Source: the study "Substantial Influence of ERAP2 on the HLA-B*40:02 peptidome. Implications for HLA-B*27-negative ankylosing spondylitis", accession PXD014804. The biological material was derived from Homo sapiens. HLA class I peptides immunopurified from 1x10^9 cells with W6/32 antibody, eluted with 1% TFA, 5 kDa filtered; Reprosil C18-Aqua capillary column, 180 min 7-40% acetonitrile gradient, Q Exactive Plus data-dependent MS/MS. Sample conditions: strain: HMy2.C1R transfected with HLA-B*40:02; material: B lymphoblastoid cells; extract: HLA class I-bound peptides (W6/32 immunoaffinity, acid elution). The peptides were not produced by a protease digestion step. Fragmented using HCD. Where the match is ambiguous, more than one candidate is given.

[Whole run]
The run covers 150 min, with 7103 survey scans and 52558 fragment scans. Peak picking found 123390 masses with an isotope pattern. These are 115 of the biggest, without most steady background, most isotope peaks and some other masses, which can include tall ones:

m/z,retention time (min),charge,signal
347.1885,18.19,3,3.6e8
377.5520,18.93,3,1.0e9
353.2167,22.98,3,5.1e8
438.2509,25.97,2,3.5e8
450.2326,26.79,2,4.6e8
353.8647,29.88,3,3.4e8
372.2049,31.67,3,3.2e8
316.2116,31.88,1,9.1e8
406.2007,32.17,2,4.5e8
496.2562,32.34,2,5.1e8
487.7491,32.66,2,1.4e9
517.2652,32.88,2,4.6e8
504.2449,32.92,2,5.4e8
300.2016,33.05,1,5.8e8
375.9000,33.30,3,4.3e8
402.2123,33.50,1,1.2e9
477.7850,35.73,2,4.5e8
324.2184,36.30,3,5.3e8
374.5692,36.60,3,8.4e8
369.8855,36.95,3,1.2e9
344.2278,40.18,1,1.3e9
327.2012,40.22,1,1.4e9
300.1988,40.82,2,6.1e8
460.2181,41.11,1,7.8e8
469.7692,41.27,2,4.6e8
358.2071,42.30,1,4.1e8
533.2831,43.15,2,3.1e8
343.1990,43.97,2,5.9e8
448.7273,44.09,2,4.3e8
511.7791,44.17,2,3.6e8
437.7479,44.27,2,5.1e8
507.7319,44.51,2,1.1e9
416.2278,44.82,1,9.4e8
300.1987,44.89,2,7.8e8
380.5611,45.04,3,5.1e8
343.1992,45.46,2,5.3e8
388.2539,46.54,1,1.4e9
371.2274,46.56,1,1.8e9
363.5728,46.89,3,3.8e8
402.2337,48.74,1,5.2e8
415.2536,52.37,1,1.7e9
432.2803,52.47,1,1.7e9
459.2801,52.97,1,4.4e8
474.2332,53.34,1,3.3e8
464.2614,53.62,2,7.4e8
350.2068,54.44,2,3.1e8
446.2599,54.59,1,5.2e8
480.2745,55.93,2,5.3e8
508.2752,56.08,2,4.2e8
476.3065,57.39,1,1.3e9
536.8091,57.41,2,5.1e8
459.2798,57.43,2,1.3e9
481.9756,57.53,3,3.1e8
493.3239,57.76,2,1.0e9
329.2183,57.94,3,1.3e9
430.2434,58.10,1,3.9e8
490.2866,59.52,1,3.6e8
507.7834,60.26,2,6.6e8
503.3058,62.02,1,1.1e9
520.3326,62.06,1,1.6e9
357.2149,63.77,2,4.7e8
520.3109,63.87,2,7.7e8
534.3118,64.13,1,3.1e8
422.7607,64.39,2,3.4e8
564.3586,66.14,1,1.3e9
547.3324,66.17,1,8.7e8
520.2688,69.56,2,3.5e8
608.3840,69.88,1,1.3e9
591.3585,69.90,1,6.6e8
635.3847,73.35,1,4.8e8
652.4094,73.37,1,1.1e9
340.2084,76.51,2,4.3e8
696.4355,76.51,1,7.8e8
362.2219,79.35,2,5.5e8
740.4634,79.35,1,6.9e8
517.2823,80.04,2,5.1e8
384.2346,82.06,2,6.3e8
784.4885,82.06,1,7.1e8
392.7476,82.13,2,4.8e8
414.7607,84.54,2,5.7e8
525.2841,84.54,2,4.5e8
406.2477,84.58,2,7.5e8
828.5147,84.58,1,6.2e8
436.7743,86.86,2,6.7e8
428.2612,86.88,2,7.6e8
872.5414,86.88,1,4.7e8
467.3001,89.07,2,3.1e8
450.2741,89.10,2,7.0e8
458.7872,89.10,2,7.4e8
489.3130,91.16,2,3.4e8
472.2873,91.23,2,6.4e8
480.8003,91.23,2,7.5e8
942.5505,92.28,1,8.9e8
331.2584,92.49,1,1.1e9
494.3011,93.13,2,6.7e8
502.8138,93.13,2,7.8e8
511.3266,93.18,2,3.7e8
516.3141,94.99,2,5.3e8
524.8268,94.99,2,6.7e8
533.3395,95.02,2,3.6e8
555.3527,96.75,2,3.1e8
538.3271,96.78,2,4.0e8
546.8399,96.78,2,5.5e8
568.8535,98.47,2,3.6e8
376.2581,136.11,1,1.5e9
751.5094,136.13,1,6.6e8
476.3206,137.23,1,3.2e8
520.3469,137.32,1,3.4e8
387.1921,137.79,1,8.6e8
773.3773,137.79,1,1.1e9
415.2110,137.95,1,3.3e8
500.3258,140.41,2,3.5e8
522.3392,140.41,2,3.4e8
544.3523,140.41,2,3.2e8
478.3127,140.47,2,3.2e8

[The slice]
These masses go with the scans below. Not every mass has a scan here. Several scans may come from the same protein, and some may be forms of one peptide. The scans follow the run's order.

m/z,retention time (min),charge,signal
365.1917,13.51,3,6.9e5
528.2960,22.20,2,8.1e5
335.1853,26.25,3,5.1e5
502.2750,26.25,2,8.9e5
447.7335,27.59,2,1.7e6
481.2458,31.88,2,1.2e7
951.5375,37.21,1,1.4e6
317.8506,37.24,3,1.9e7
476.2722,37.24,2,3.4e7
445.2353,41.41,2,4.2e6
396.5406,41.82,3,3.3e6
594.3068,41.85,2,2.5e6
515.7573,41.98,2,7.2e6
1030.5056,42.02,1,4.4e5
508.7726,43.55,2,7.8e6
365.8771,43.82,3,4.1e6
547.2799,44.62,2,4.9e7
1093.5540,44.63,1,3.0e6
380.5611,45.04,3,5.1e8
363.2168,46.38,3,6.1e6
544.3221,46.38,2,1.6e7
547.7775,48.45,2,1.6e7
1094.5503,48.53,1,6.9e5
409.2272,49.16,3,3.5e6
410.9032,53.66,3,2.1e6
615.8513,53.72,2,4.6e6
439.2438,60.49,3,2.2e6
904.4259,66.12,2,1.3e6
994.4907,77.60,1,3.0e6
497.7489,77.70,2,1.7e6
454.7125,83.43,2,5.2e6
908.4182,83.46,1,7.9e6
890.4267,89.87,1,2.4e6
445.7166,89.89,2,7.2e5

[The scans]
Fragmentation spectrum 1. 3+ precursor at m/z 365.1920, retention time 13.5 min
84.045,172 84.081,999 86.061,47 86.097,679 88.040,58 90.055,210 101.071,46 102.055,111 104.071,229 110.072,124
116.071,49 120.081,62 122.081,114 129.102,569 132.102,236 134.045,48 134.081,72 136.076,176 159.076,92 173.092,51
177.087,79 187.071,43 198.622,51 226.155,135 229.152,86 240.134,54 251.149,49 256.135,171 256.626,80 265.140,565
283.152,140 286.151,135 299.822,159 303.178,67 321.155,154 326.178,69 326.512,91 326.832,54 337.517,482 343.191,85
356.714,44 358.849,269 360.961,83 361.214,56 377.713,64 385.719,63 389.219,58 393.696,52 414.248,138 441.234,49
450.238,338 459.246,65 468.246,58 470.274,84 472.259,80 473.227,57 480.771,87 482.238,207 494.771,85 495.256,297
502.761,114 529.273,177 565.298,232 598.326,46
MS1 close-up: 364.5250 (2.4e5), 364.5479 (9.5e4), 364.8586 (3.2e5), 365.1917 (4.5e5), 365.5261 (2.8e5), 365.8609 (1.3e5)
Sequence: REKDPKYSA
Confidence in the match: very strong, 99%
Close rivals: -
Identified fragments: 90.055 y1 | 177.087 y2 | 468.246 y4 | 565.298 y5 | 283.152 y5^2 | 286.151 b2 | 414.248 b3 | 529.273 b4 | 265.140 b4^2 | 377.713 b6^2 | 459.246 b7^2 | 502.761 b8^2 | 159.076 y2-H2O | 450.238 y4-H2O | 198.622 b3-H2O^2 | 256.135 b4-H2O^2 | 256.626 b4-NH3^2 | 389.219 internal-PKY | 84.045 Imm-E-H2O | 84.081 Imm-K-NH3 | 88.040 Imm-D | 102.055 Imm-E | 136.076 Imm-Y

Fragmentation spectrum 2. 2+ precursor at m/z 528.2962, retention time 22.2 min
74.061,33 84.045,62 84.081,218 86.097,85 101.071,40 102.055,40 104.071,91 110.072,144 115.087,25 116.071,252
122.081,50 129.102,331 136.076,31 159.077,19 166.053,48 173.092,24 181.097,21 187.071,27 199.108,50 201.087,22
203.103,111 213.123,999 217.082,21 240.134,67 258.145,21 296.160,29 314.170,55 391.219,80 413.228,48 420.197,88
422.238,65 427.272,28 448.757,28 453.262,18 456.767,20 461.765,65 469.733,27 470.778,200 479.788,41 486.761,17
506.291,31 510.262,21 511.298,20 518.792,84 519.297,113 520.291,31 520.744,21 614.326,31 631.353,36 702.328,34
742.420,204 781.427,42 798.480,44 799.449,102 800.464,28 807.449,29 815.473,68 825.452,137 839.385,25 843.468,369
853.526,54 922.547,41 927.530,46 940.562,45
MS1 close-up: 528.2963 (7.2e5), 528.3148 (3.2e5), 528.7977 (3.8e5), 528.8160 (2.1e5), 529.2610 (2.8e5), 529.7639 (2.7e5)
Sequence: RELSQKTPP
Confidence in the match: very strong, 98%
Close rivals: -
Identified fragments: 116.071 y1 | 213.123 y2 | 314.170 y3 | 614.326 b5 | 742.420 b6 | 843.468 b7 | 422.238 b7^2 | 296.160 y3-H2O | 825.452 b7-H2O | 413.228 b7-H2O^2 | 815.473 a7 | 181.097 internal-TP-H2O | 199.108 internal-TP | 74.061 Imm-T | 84.045 Imm-E-H2O | 84.081 Imm-K-NH3 | 86.097 Imm-L/I | 101.071 Imm-Q | 102.055 Imm-E

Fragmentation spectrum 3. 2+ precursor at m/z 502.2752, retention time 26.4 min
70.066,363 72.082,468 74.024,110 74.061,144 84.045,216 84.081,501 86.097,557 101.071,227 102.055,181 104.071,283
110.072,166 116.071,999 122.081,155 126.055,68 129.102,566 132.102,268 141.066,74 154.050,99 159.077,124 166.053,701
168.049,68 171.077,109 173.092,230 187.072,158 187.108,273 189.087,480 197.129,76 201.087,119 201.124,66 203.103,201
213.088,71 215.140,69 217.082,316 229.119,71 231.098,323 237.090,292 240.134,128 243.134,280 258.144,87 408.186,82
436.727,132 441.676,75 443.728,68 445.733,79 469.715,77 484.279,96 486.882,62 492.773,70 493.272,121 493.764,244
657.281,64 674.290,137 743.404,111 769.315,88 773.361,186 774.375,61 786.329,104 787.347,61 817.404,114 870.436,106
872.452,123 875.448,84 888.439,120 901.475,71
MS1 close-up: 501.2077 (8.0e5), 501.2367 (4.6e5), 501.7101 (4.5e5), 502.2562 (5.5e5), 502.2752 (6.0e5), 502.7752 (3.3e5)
Sequence: KENKGSVEI
Confidence in the match: strong, 95%
Close rivals: -
Identified fragments: 132.102 y1 | 875.448 y8 | 258.144 b2 | 743.404 b7 | 872.452 b8 | 436.727 b8^2 | 243.134 y2-H2O | 240.134 b2-H2O | 493.272 prec-H2O^2 | 493.764 prec-NH3^2 | 72.082 Imm-V | 84.045 Imm-E-H2O | 84.081 Imm-K-NH3 | 86.097 Imm-L/I | 102.055 Imm-E

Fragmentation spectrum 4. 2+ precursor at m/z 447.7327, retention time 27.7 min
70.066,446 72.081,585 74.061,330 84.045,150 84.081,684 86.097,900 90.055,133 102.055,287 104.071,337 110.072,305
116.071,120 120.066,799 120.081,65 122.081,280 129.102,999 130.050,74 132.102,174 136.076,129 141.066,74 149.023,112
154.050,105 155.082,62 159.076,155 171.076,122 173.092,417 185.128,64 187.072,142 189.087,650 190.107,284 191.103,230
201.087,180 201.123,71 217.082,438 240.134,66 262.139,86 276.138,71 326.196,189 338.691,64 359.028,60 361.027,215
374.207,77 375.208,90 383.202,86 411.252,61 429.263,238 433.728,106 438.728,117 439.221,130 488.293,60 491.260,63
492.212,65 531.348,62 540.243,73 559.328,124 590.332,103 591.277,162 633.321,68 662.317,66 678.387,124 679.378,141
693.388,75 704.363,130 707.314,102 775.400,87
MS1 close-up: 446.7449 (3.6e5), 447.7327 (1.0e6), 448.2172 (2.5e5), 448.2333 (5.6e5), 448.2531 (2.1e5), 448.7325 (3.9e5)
Sequence: SEM(ox)KVLAT
Confidence in the match: strong, 90%
Close rivals: -
Identified fragments: 120.066 y1 | 191.103 y2 | 531.348 y5 | 678.387 y6 | 217.082 b2 | 492.212 b4 | 591.277 b5 | 704.363 b6 | 775.400 b7 | 102.055 y1-H2O | 173.092 y2-H2O | 189.087 a2 | 438.728 prec-H2O^2 | 439.221 prec-NH3^2 | 375.208 internal-M(ox)KV | 488.293 internal-M(ox)KVL | 72.081 Imm-V | 74.061 Imm-T | 84.045 Imm-E-H2O | 84.081 Imm-K-NH3 | 86.097 Imm-L/I

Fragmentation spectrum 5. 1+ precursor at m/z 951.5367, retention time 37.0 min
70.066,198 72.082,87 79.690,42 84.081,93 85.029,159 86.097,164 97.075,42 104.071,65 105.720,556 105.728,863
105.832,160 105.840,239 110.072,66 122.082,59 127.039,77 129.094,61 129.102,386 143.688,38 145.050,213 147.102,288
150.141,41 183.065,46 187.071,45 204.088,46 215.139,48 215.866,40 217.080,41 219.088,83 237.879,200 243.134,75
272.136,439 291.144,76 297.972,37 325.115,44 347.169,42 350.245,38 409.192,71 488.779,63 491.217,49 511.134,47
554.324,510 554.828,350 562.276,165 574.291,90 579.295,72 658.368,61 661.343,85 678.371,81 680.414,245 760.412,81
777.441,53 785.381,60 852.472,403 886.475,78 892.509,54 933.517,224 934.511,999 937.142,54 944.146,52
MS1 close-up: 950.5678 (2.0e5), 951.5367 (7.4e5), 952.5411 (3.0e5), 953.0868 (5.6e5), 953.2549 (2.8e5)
Sequence: RDHAVVVGV
Confidence in the match: very strong, 98%
Close rivals: -
Identified fragments: 680.414 y7 | 272.136 b2 | 409.192 b3 | 579.295 b5 | 678.371 b6 | 777.441 b7 | 562.276 b5-NH3 | 661.343 b6-NH3 | 760.412 b7-NH3 | 933.517 prec-H2O | 934.511 prec-NH3 | 72.082 Imm-V | 110.072 Imm-H

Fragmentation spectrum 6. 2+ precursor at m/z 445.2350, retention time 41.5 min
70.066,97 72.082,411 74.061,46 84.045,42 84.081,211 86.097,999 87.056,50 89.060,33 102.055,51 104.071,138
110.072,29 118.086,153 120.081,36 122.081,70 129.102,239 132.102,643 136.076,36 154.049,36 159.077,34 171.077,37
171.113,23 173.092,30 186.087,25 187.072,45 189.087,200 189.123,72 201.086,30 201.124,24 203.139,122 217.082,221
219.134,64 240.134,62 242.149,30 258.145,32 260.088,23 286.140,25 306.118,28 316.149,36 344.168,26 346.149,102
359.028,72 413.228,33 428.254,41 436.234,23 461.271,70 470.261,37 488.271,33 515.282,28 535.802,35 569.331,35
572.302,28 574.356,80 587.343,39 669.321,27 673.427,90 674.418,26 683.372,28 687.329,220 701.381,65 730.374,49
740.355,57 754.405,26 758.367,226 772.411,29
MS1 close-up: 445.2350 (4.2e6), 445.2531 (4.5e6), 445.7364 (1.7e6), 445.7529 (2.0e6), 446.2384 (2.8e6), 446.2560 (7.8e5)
Sequence: KEGLSGDAL
Confidence in the match: very strong, 99%
Close rivals: -
Identified fragments: 132.102 y1 | 203.139 y2 | 258.145 b2 | 428.254 b4 | 515.282 b5 | 572.302 b6 | 687.329 b7 | 344.168 b7^2 | 758.367 b8 | 240.134 b2-H2O | 669.321 b7-H2O | 740.355 b8-H2O | 730.374 a8 | 436.234 prec-H2O^2 | 159.077 internal-EG-CO | 171.113 internal-GL | 187.072 internal-EG | 201.124 internal-LS | 260.088 internal-SGD | 84.045 Imm-E-H2O | 84.081 Imm-K-NH3 | 86.097 Imm-L/I | 102.055 Imm-E

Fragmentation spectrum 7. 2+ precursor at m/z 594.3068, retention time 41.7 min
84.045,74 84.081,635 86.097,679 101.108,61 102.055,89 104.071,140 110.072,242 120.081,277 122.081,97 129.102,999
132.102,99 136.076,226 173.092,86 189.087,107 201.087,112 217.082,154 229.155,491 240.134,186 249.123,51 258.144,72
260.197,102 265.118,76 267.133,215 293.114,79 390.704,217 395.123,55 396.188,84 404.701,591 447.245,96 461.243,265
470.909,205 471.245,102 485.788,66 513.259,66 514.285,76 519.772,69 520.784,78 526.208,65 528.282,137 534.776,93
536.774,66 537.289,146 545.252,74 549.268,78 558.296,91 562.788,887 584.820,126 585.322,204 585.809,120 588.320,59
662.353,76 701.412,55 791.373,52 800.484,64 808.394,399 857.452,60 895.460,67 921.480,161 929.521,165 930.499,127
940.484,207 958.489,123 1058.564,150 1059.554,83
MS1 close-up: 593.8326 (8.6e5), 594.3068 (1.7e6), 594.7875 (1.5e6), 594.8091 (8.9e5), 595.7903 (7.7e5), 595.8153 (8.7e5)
Sequence: KEIENGHIFT
Confidence in the match: strong, 90%
Close rivals: -
Identified fragments: 267.133 y2 | 258.144 b2 | 808.394 b7 | 404.701 b7^2 | 921.480 b8 | 461.243 b8^2 | 534.776 b9^2 | 102.055 y1-H2O | 249.123 y2-H2O | 240.134 b2-H2O | 791.373 b7-NH3 | 396.188 b7-NH3^2 | 101.108 a1 | 84.045 Imm-E-H2O | 84.081 Imm-K-NH3 | 86.097 Imm-L/I | 110.072 Imm-H | 120.081 Imm-F

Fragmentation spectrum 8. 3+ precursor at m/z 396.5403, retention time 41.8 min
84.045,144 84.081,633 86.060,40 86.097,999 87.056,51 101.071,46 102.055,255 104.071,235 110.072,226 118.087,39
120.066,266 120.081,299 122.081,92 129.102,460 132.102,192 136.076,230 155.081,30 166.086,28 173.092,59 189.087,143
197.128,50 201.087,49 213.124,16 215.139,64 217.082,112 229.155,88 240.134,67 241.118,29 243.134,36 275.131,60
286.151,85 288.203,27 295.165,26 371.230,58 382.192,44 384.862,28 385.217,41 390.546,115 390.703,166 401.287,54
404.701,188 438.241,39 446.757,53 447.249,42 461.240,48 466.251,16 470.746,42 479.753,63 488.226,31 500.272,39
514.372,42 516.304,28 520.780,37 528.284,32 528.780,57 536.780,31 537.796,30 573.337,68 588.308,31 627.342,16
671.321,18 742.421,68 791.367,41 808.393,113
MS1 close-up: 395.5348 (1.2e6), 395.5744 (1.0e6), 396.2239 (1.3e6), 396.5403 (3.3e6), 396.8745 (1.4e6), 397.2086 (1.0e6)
Same neutral mass as scan 7, in a different charge state and at about the same time. Shared peaks include scan 7's b7, b7^2 and b8^2.
Sequence: KEIENGHIFT
Confidence in the match: very strong, 99%
Close rivals: -
Identified fragments: 120.066 y1 | 371.230 b3 | 500.272 b4 | 808.393 b7 | 404.701 b7^2 | 461.240 b8^2 | 102.055 y1-H2O | 671.321 y6-NH3 | 240.134 b2-H2O | 241.118 b2-NH3 | 791.367 b7-NH3 | 84.045 Imm-E-H2O | 84.081 Imm-K-NH3 | 86.097 Imm-L/I | 87.056 Imm-N | 110.072 Imm-H | 120.081 Imm-F

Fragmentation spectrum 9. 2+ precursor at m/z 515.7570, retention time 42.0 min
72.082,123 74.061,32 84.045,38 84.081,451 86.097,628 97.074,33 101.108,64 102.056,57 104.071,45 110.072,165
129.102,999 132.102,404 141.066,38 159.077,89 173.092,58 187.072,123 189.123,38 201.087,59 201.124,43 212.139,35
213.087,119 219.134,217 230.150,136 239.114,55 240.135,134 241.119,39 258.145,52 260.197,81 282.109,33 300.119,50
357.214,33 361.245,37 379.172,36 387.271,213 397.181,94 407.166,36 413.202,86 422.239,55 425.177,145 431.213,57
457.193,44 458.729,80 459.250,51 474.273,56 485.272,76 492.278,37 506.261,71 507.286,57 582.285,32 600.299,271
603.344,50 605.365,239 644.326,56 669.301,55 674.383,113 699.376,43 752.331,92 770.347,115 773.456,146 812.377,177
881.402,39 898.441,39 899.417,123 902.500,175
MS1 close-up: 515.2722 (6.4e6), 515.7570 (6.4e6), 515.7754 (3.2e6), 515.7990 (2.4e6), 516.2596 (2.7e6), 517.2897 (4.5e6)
Sequence: KEQVDPDSL
Confidence in the match: very strong, 98%
Close rivals: -
Identified fragments: 132.102 y1 | 219.134 y2 | 431.213 y4 | 258.145 b2 | 485.272 b4 | 600.299 b5 | 812.377 b7 | 899.417 b8 | 201.124 y2-H2O | 413.202 y4-H2O | 240.135 b2-H2O | 241.119 b2-NH3 | 582.285 b5-H2O | 881.402 b8-H2O | 101.108 a1 | 230.150 a2 | 282.109 internal-PDS-H2O | 300.119 internal-PDS | 72.082 Imm-V | 84.045 Imm-E-H2O | 84.081 Imm-K-NH3 | 86.097 Imm-L/I | 102.056 Imm-E
Another precursor seems to contribute: GETHPFTKL (2+, m/z 515.27): 187.072 b2 | 260.197 y2 | 361.245 y3 | 425.177 b4 | 605.365 y5 | 669.301 b6 | 770.347 b7 | 898.441 b8

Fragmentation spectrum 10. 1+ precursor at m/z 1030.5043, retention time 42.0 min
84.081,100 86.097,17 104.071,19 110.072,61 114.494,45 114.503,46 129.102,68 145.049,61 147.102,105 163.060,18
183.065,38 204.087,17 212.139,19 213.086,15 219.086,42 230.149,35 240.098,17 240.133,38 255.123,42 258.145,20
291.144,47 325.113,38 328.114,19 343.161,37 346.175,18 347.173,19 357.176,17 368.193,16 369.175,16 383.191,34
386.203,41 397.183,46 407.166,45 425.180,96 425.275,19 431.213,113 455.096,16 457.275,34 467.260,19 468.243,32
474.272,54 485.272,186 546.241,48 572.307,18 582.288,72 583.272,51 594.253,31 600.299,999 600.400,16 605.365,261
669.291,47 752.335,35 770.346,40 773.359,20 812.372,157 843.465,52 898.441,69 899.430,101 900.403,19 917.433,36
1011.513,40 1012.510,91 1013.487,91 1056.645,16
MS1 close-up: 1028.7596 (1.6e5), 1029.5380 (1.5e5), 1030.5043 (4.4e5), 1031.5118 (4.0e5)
The same neutral mass as scan 9, at another charge and at about the same time. The peaks in common include scan 9's b2, b4, b5, b7 and y4.
Sequence: KEQVDPDSL
Confidence in the match: very strong, 99%
Close rivals: -
Identified fragments: 431.213 y4 | 546.241 y5 | 773.359 y7 | 258.145 b2 | 386.203 b3 | 485.272 b4 | 600.299 b5 | 812.372 b7 | 467.260 b4-H2O | 468.243 b4-NH3 | 582.288 b5-H2O | 583.272 b5-NH3 | 230.149 a2 | 457.275 a4 | 572.307 a5 | 1013.487 prec-NH3 | 213.086 internal-DP | 328.114 internal-DPD | 343.161 internal-QVD | 357.176 internal-EQV | 84.081 Imm-K-NH3 | 86.097 Imm-L/I

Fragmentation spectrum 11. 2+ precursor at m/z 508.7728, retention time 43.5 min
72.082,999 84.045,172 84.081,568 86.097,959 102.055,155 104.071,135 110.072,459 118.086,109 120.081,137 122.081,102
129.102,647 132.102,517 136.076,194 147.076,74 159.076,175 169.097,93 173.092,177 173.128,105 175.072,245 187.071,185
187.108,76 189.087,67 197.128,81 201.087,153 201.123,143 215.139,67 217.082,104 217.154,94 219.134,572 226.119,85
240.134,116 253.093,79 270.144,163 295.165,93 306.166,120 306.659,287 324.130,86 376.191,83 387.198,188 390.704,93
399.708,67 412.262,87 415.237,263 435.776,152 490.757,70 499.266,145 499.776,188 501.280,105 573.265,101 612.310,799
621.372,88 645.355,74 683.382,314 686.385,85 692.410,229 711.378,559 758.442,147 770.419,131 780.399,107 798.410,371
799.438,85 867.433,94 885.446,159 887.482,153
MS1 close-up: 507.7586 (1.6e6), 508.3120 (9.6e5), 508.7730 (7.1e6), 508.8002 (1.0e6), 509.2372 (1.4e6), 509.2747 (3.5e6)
Sequence: RETPQVSSL
Confidence in the match: very strong, 99%
Close rivals: -
Identified fragments: 132.102 y1 | 219.134 y2 | 306.166 y3 | 387.198 b3 | 612.310 b5 | 306.659 b5^2 | 711.378 b6 | 798.410 b7 | 399.708 b7^2 | 885.446 b8 | 201.123 y2-H2O | 780.399 b7-H2O | 390.704 b7-H2O^2 | 867.433 b8-H2O | 683.382 a6 | 770.419 a7 | 147.076 internal-SS-CO | 169.097 internal-VS-H2O | 175.072 internal-SS | 187.108 internal-VS | 226.119 internal-PQ | 72.082 Imm-V | 84.045 Imm-E-H2O | 86.097 Imm-L/I | 102.055 Imm-E

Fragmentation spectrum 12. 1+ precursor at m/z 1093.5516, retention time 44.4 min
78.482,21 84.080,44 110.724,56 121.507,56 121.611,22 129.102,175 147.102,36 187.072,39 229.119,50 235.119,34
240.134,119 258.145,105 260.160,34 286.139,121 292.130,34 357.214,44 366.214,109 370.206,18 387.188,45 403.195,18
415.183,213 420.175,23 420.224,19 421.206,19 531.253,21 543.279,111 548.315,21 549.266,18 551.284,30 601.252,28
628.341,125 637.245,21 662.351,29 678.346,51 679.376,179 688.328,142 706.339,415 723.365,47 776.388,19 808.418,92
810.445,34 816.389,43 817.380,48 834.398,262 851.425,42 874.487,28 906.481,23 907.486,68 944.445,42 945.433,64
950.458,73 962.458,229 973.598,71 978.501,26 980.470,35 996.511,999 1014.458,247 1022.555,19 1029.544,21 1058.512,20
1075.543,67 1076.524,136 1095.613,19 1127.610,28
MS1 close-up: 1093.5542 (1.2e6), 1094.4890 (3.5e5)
Sequence: GEVEKYQQL
Confidence in the match: very strong, 99%
Close rivals: -
Identified fragments: 260.160 y2 | 551.284 y4 | 679.376 y5 | 808.418 y6 | 907.486 y7 | 187.072 b2 | 286.139 b3 | 415.183 b4 | 543.279 b5 | 706.339 b6 | 834.398 b7 | 962.458 b8 | 370.206 y3-H2O | 662.351 y5-NH3 | 688.328 b6-H2O | 816.389 b7-H2O | 817.380 b7-NH3 | 944.445 b8-H2O | 945.433 b8-NH3 | 258.145 a3 | 387.188 a4 | 678.346 a6 | 1075.543 prec-H2O | 1076.524 prec-NH3 | 229.119 internal-EV | 292.130 internal-YQ | 357.214 internal-VEK | 403.195 internal-EKY-H2O | 420.224 internal-KYQ | 421.206 internal-EKY | 549.266 internal-EKYQ | 84.080 Imm-K-NH3

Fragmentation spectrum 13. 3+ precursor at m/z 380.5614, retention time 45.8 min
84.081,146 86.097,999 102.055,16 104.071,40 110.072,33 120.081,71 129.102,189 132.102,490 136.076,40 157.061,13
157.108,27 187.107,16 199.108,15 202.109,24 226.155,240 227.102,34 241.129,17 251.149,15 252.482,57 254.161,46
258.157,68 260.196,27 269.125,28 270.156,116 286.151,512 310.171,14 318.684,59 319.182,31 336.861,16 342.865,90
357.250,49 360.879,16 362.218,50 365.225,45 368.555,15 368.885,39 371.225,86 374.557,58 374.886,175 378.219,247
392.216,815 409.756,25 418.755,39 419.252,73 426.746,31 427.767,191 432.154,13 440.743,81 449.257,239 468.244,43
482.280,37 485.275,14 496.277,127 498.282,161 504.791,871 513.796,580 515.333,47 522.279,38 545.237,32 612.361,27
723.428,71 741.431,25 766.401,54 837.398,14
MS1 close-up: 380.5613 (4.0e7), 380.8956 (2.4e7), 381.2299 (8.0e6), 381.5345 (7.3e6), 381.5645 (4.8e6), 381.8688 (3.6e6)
Sequence: REPRPFPKL
Confidence in the match: very strong, 99%
Close rivals: -
Identified fragments: 132.102 y1 | 260.196 y2 | 357.250 y3 | 427.767 y7^2 | 286.151 b2 | 270.156 b4^2 | 318.684 b5^2 | 392.216 b6^2 | 440.743 b7^2 | 504.791 b8^2 | 419.252 y7-NH3^2 | 269.125 b2-NH3 | 522.279 b4-NH3 | 310.171 b5-NH3^2 | 766.401 b6-NH3 | 496.277 b8-NH3^2 | 258.157 a2 | 374.557 prec-H2O^3 | 374.886 prec-NH3^3 | 199.108 internal-EP-CO | 226.155 internal-PK | 227.102 internal-EP | 254.161 internal-PR | 498.282 internal-PRPF | 723.428 internal-PRPFPK | 84.081 Imm-K-NH3 | 86.097 Imm-L/I | 102.055 Imm-E | 120.081 Imm-F

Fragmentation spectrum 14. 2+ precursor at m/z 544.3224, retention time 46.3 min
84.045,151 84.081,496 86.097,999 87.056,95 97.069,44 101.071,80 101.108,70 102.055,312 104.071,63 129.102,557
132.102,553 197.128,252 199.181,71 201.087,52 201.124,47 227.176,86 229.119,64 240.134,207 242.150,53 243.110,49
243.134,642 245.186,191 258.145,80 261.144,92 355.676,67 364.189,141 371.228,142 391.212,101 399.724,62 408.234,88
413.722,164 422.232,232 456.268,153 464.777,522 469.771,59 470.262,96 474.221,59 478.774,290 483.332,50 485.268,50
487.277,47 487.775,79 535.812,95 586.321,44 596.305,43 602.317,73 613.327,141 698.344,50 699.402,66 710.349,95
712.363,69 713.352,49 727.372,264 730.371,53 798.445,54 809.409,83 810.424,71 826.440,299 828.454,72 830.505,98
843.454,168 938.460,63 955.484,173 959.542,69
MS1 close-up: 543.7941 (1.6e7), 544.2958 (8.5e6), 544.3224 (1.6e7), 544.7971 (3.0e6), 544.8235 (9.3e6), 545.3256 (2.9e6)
Sequence: KESEKQLLL
Confidence in the match: very strong, 98%
Close rivals: -
Identified fragments: 132.102 y1 | 245.186 y2 | 830.505 y7 | 959.542 y8 | 258.145 b2 | 474.221 b4 | 602.317 b5 | 730.371 b6 | 843.454 b7 | 422.232 b7^2 | 478.774 b8^2 | 227.176 y2-H2O | 240.134 b2-H2O | 712.363 b6-H2O | 713.352 b6-NH3 | 413.722 b7-NH3^2 | 469.771 b8-H2O^2 | 470.262 b8-NH3^2 | 101.108 a1 | 535.812 prec-NH3^2 | 242.150 internal-QL | 483.332 internal-KQLL | 84.045 Imm-E-H2O | 84.081 Imm-K-NH3 | 86.097 Imm-L/I | 101.071 Imm-Q | 102.055 Imm-E

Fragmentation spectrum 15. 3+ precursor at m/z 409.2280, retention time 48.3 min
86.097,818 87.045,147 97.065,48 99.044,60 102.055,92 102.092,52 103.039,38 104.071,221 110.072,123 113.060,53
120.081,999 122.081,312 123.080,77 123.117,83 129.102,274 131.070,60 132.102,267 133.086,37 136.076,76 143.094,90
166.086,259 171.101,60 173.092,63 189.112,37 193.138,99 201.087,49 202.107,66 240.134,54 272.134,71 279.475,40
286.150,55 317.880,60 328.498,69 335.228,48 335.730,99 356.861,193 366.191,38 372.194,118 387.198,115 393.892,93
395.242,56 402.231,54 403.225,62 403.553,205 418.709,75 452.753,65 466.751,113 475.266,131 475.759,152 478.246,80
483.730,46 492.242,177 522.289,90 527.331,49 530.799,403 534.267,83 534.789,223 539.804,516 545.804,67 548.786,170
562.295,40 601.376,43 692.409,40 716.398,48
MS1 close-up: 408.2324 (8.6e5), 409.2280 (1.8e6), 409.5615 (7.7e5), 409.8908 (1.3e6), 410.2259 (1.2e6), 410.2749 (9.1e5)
Sequence: RETFLREKF
Confidence in the match: very strong, 99%
Close rivals: -
Identified fragments: 166.086 y1 | 692.409 y5 | 286.150 b2 | 387.198 b3 | 534.267 b4 | 402.231 b6^2 | 466.751 b7^2 | 530.799 b8^2 | 562.295 y4-NH3 | 522.289 b8-NH3^2 | 403.225 prec-H2O^3 | 403.553 prec-NH3^3 | 527.331 internal-LREK | 86.097 Imm-L/I | 102.055 Imm-E | 120.081 Imm-F

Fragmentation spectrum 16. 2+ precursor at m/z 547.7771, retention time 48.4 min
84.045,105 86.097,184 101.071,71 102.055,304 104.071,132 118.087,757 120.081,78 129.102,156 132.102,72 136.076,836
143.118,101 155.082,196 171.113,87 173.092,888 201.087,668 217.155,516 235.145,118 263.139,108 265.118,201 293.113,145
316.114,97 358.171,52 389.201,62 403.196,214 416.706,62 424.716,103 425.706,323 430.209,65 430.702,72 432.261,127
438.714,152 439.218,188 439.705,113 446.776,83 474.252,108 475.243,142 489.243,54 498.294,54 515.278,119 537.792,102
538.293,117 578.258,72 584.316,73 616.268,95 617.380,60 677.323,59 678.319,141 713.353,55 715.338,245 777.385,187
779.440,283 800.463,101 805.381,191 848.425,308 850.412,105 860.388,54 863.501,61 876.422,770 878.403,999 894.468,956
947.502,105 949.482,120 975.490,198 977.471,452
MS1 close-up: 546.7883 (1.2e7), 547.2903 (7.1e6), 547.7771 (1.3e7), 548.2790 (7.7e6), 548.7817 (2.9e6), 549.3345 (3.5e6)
Sequence: AEDGSRVYVV
Confidence in the match: very strong, 99%
Close rivals: -
Identified fragments: 118.087 y1 | 217.155 y2 | 779.440 y7 | 894.468 y8 | 201.087 b2 | 316.114 b3 | 616.268 b6 | 715.338 b7 | 358.171 b7^2 | 878.403 b8 | 439.705 b8^2 | 977.471 b9 | 489.243 b9^2 | 860.388 b8-H2O | 430.702 b8-H2O^2 | 173.092 a2 | 235.145 internal-VY-CO | 263.139 internal-VY | 84.045 Imm-E-H2O | 102.055 Imm-E | 136.076 Imm-Y

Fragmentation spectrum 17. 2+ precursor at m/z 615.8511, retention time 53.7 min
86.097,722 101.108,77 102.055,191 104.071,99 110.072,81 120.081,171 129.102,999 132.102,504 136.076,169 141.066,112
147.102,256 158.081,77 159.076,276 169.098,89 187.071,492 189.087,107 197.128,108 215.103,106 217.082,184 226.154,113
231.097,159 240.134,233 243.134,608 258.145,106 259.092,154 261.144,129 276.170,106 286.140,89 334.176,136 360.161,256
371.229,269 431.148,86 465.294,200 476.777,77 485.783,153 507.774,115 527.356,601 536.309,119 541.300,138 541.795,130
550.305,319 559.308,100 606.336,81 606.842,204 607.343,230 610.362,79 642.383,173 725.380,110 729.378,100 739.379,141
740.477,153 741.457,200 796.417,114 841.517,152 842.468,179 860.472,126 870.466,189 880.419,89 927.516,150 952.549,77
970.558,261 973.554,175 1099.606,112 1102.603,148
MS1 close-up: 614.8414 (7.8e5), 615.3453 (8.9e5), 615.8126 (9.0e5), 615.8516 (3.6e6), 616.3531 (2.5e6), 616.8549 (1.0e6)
Sequence: KEIKQLTEEL
Confidence in the match: very strong, 98%
Close rivals: -
Identified fragments: 132.102 y1 | 261.144 y2 | 860.472 y7 | 973.554 y8 | 1102.603 y9 | 258.145 b2 | 371.229 b3 | 740.477 b6 | 841.517 b7 | 970.558 b8 | 485.783 b8^2 | 1099.606 b9 | 550.305 b9^2 | 243.134 y2-H2O | 842.468 y7-H2O | 240.134 b2-H2O | 610.362 b5-NH3 | 952.549 b8-H2O | 476.777 b8-H2O^2 | 541.300 b9-H2O^2 | 541.795 b9-NH3^2 | 101.108 a1 | 606.842 prec-H2O^2 | 607.343 prec-NH3^2 | 231.097 internal-TE | 259.092 internal-EE | 86.097 Imm-L/I | 102.055 Imm-E

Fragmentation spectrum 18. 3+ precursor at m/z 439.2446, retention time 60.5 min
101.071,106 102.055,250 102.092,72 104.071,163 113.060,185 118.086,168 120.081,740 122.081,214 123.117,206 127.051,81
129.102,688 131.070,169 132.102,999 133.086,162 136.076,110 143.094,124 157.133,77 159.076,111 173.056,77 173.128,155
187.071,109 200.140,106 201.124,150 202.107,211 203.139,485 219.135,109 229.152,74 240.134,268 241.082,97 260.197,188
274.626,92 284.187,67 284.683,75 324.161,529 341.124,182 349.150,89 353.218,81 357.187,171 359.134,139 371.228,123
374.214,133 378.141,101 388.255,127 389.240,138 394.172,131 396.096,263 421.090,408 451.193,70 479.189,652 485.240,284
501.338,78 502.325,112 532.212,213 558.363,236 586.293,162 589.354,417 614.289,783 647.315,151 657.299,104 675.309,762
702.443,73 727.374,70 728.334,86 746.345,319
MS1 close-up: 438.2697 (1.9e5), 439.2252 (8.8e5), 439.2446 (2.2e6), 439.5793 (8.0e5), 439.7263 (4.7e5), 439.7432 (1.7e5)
Sequence: REAQELSLEKL
Confidence in the match: very strong, 99%
Close rivals: -
Identified fragments: 132.102 y1 | 260.197 y2 | 389.240 y3 | 502.325 y4 | 589.354 y5 | 702.443 y6 | 357.187 b3 | 614.289 b5 | 727.374 b6 | 371.228 y3-H2O | 586.293 a5 | 101.071 Imm-Q | 102.055 Imm-E

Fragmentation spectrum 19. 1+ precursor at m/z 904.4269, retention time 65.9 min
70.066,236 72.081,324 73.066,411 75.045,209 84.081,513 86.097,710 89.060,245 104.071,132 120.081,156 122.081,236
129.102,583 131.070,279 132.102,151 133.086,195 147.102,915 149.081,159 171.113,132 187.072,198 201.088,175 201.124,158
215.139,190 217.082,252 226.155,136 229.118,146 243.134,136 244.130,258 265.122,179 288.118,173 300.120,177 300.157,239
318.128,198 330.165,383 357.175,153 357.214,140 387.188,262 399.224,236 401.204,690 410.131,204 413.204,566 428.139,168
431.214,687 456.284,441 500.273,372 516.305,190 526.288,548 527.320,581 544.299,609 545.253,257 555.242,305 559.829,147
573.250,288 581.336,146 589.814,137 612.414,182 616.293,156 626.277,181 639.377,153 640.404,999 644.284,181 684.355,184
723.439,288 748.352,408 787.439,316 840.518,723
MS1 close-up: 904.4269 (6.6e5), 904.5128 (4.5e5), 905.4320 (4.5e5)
Sequence: GETDGIAEL
Confidence in the match: strong, 90%
Close rivals: -
Identified fragments: 132.102 y1 | 187.072 b2 | 288.118 b3 | 573.250 b6 | 644.284 b7 | 243.134 y2-H2O | 555.242 b6-H2O | 626.277 b7-H2O | 545.253 a6 | 616.293 a7 | 86.097 Imm-L/I

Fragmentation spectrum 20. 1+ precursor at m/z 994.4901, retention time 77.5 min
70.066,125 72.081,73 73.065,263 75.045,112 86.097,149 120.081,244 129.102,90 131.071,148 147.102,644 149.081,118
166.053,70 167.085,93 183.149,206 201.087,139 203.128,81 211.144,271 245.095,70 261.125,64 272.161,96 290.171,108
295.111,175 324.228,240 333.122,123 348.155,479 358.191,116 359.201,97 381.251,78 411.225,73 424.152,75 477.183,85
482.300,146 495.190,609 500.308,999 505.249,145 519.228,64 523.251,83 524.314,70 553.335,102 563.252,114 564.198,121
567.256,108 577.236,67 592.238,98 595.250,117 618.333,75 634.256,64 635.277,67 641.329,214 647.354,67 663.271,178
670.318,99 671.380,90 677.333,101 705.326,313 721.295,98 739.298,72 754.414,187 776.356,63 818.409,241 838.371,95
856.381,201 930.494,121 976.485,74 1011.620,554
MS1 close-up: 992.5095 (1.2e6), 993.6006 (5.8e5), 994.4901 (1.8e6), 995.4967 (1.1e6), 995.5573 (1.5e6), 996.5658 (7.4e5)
Sequence: AEFM(ox)PILGT
Confidence in the match: very strong, 99%
Close rivals: -
Identified fragments: 290.171 y3 | 500.308 y5 | 201.087 b2 | 348.155 b3 | 495.190 b4 | 592.238 b5 | 705.326 b6 | 818.409 b7 | 272.161 y3-H2O | 482.300 y5-H2O | 477.183 b4-H2O | 641.329 b6-CH4SO | 754.414 b7-CH4SO | 677.333 a6 | 930.494 prec-CH4SO | 976.485 prec-H2O | 324.228 internal-PIL | 381.251 internal-PILG | 424.152 internal-EFM(ox) | 505.249 internal-FM(ox)PI | 70.066 Imm-P | 86.097 Imm-L/I | 120.081 Imm-F

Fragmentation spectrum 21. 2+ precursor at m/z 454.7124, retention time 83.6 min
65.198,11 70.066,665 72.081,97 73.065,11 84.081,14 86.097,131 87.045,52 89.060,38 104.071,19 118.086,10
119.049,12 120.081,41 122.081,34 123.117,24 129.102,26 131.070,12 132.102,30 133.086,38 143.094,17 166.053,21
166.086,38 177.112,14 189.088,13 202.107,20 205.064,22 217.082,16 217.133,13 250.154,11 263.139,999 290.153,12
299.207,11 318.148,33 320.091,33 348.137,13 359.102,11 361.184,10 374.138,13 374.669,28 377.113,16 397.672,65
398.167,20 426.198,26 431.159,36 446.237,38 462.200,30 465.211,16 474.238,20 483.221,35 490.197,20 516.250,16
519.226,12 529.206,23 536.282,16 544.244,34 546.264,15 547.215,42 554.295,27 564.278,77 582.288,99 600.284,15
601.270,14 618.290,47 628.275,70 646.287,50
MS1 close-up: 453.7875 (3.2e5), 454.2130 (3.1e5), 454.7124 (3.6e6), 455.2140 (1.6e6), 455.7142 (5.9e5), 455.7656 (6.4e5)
Sequence: GDM(ox)GLGVPF
Confidence in the match: very strong, 99%
Close rivals: -
Identified fragments: 166.086 y1 | 263.139 y2 | 320.091 b3 | 377.113 b4 | 490.197 b5 | 547.215 b6 | 646.287 b7 | 359.102 b4-H2O | 426.198 b5-CH4SO | 483.221 b6-CH4SO | 529.206 b6-H2O | 582.288 b7-CH4SO | 628.275 b7-H2O | 462.200 a5 | 519.226 a6 | 618.290 a7 | 205.064 internal-M(ox)G | 318.148 internal-M(ox)GL | 70.066 Imm-P | 72.081 Imm-V | 86.097 Imm-L/I | 120.081 Imm-F

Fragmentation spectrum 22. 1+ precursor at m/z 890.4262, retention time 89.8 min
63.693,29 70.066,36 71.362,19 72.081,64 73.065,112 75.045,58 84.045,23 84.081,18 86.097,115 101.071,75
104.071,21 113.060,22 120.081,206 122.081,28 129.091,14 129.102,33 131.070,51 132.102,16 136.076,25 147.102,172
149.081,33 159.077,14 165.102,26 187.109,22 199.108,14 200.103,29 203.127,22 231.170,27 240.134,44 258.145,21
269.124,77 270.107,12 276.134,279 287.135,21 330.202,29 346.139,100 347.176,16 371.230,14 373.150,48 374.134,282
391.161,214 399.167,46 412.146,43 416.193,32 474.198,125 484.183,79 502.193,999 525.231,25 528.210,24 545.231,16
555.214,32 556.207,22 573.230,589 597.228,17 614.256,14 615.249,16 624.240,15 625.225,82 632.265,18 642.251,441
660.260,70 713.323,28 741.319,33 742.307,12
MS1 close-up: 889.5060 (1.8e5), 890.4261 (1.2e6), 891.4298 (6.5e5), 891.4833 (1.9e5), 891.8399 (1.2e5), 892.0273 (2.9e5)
Sequence: (pyro)-QDFQASVL
Confidence in the match: very strong, 99%
Close rivals: -
Identified fragments: 132.102 y1 | 231.170 y2 | 374.134 b3 | 502.193 b4 | 573.230 b5 | 660.260 b6 | 371.230 y4-H2O | 484.183 b4-H2O | 555.214 b5-H2O | 556.207 b5-NH3 | 642.251 b6-H2O | 741.319 b7-H2O | 742.307 b7-NH3 | 84.045 a1 | 346.139 a3 | 474.198 a4 | 632.265 a6 | 159.077 internal-AS | 187.109 internal-SV | 200.103 internal-QA | 240.134 internal-ASV-H2O | 258.145 internal-ASV | 269.124 internal-QAS-H2O | 276.134 internal-FQ | 287.135 internal-QAS | 391.161 internal-DFQ | 72.081 Imm-V | 86.097 Imm-L/I | 101.071 Imm-Q | 120.081 Imm-F

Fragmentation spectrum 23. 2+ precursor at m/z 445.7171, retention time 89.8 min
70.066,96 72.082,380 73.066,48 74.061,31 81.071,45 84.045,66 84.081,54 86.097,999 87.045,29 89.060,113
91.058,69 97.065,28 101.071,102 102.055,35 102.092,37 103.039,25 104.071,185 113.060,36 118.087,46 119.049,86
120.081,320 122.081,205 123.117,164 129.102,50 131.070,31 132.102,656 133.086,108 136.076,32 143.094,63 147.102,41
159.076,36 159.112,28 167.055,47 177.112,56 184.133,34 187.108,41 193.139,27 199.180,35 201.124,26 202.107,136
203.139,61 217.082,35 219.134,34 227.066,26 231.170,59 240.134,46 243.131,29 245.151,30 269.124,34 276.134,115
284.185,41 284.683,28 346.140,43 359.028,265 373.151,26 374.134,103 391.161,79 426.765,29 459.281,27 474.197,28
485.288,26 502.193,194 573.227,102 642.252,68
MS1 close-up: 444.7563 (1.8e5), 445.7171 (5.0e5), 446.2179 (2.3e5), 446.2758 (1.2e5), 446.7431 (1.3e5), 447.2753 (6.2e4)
The same neutral mass as scan 22, in a different charge state and at about the same time. Recurring here: scan 22's b3, b4, b5, y1 and y2.
Sequence: (pyro)-QDFQASVL
Confidence in the match: very strong, 99%
Close rivals: -
Identified fragments: 132.102 y1 | 231.170 y2 | 227.066 b2 | 374.134 b3 | 502.193 b4 | 573.227 b5 | 642.252 b6-H2O | 84.045 a1 | 346.140 a3 | 474.197 a4 | 159.076 internal-AS | 159.112 internal-SV-CO | 187.108 internal-SV | 276.134 internal-FQ | 391.161 internal-DFQ | 72.082 Imm-V | 86.097 Imm-L/I | 101.071 Imm-Q | 120.081 Imm-F

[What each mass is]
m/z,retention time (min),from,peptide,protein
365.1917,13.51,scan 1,REKDPKYSA,TMEM205
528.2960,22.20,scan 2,RELSQKTPP,ACTL6A (or a close relative)
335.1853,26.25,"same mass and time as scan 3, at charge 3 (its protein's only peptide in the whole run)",KENKGSVEI,RNF187 (rests on one peptide)
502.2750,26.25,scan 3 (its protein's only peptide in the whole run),KENKGSVEI,RNF187 (rests on one peptide)
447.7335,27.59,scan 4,SEM(ox)KVLAT,FNBP1
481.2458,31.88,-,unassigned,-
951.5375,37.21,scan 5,RDHAVVVGV,FBLL1 (or a close relative)
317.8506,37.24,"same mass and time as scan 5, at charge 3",RDHAVVVGV,FBLL1 (or a close relative)
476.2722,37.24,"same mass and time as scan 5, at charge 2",RDHAVVVGV,FBLL1 (or a close relative)
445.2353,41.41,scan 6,KEGLSGDAL,SEC14L1
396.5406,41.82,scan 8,KEIENGHIFT,CUL3
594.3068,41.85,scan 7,KEIENGHIFT,CUL3
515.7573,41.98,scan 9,KEQVDPDSL,SLFN13
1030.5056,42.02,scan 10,KEQVDPDSL,SLFN13
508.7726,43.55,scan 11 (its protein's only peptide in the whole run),RETPQVSSL,ZNF805 (or a close relative) (rests on one peptide)
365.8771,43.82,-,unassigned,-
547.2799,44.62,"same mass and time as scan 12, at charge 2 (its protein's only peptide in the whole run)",GEVEKYQQL,PFDN6 (rests on one peptide)
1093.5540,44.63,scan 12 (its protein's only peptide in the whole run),GEVEKYQQL,PFDN6 (rests on one peptide)
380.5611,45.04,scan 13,REPRPFPKL,TYMS
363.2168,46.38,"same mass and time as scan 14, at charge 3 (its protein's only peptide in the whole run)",KESEKQLLL,BNIP1 (rests on one peptide)
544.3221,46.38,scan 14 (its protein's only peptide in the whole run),KESEKQLLL,BNIP1 (rests on one peptide)
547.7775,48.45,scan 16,AEDGSRVYVV,TRABD
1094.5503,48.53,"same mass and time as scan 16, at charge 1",AEDGSRVYVV,TRABD
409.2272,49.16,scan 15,RETFLREKF,SLFN13
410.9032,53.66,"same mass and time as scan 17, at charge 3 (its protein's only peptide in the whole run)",KEIKQLTEEL,BATF (rests on one peptide)
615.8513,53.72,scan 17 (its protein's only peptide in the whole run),KEIKQLTEEL,BATF (rests on one peptide)
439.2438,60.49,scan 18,REAQELSLEKL,TRABD
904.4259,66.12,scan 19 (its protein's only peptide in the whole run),GETDGIAEL,ELAC1 (rests on one peptide)
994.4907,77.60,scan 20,AEFM(ox)PILGT,TNPO2
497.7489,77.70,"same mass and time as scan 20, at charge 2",AEFM(ox)PILGT,TNPO2
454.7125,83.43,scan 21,GDM(ox)GLGVPF,TYMS
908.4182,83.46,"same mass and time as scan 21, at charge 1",GDM(ox)GLGVPF,TYMS
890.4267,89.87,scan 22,(pyro)-QDFQASVL,ACTL6A (or a close relative)
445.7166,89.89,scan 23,(pyro)-QDFQASVL,ACTL6A (or a close relative)

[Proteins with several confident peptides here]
- Scans 2, 22 and 23: 2 peptides of Actin-like protein 6A (ACTL6A, O96019). These scans cover residues 260-267 and 366-374 of its 429 residues. Each could also come from a close relative.
- Scans 9, 10 and 15: 2 peptides of Schlafen family member 13 (SLFN13, Q68D06). These scans cover residues 261-269 and 651-659 of its 897 residues.
- Scans 13 and 21: 2 peptides of Thymidylate synthase (TYMS, P04818). These scans cover residues 217-225 and 271-279 of its 313 residues.
- Scans 16 and 18: 2 peptides of TraB domain-containing protein (TRABD, Q9H4I3). These scans cover residues 69-78 and 124-134 of its 376 residues.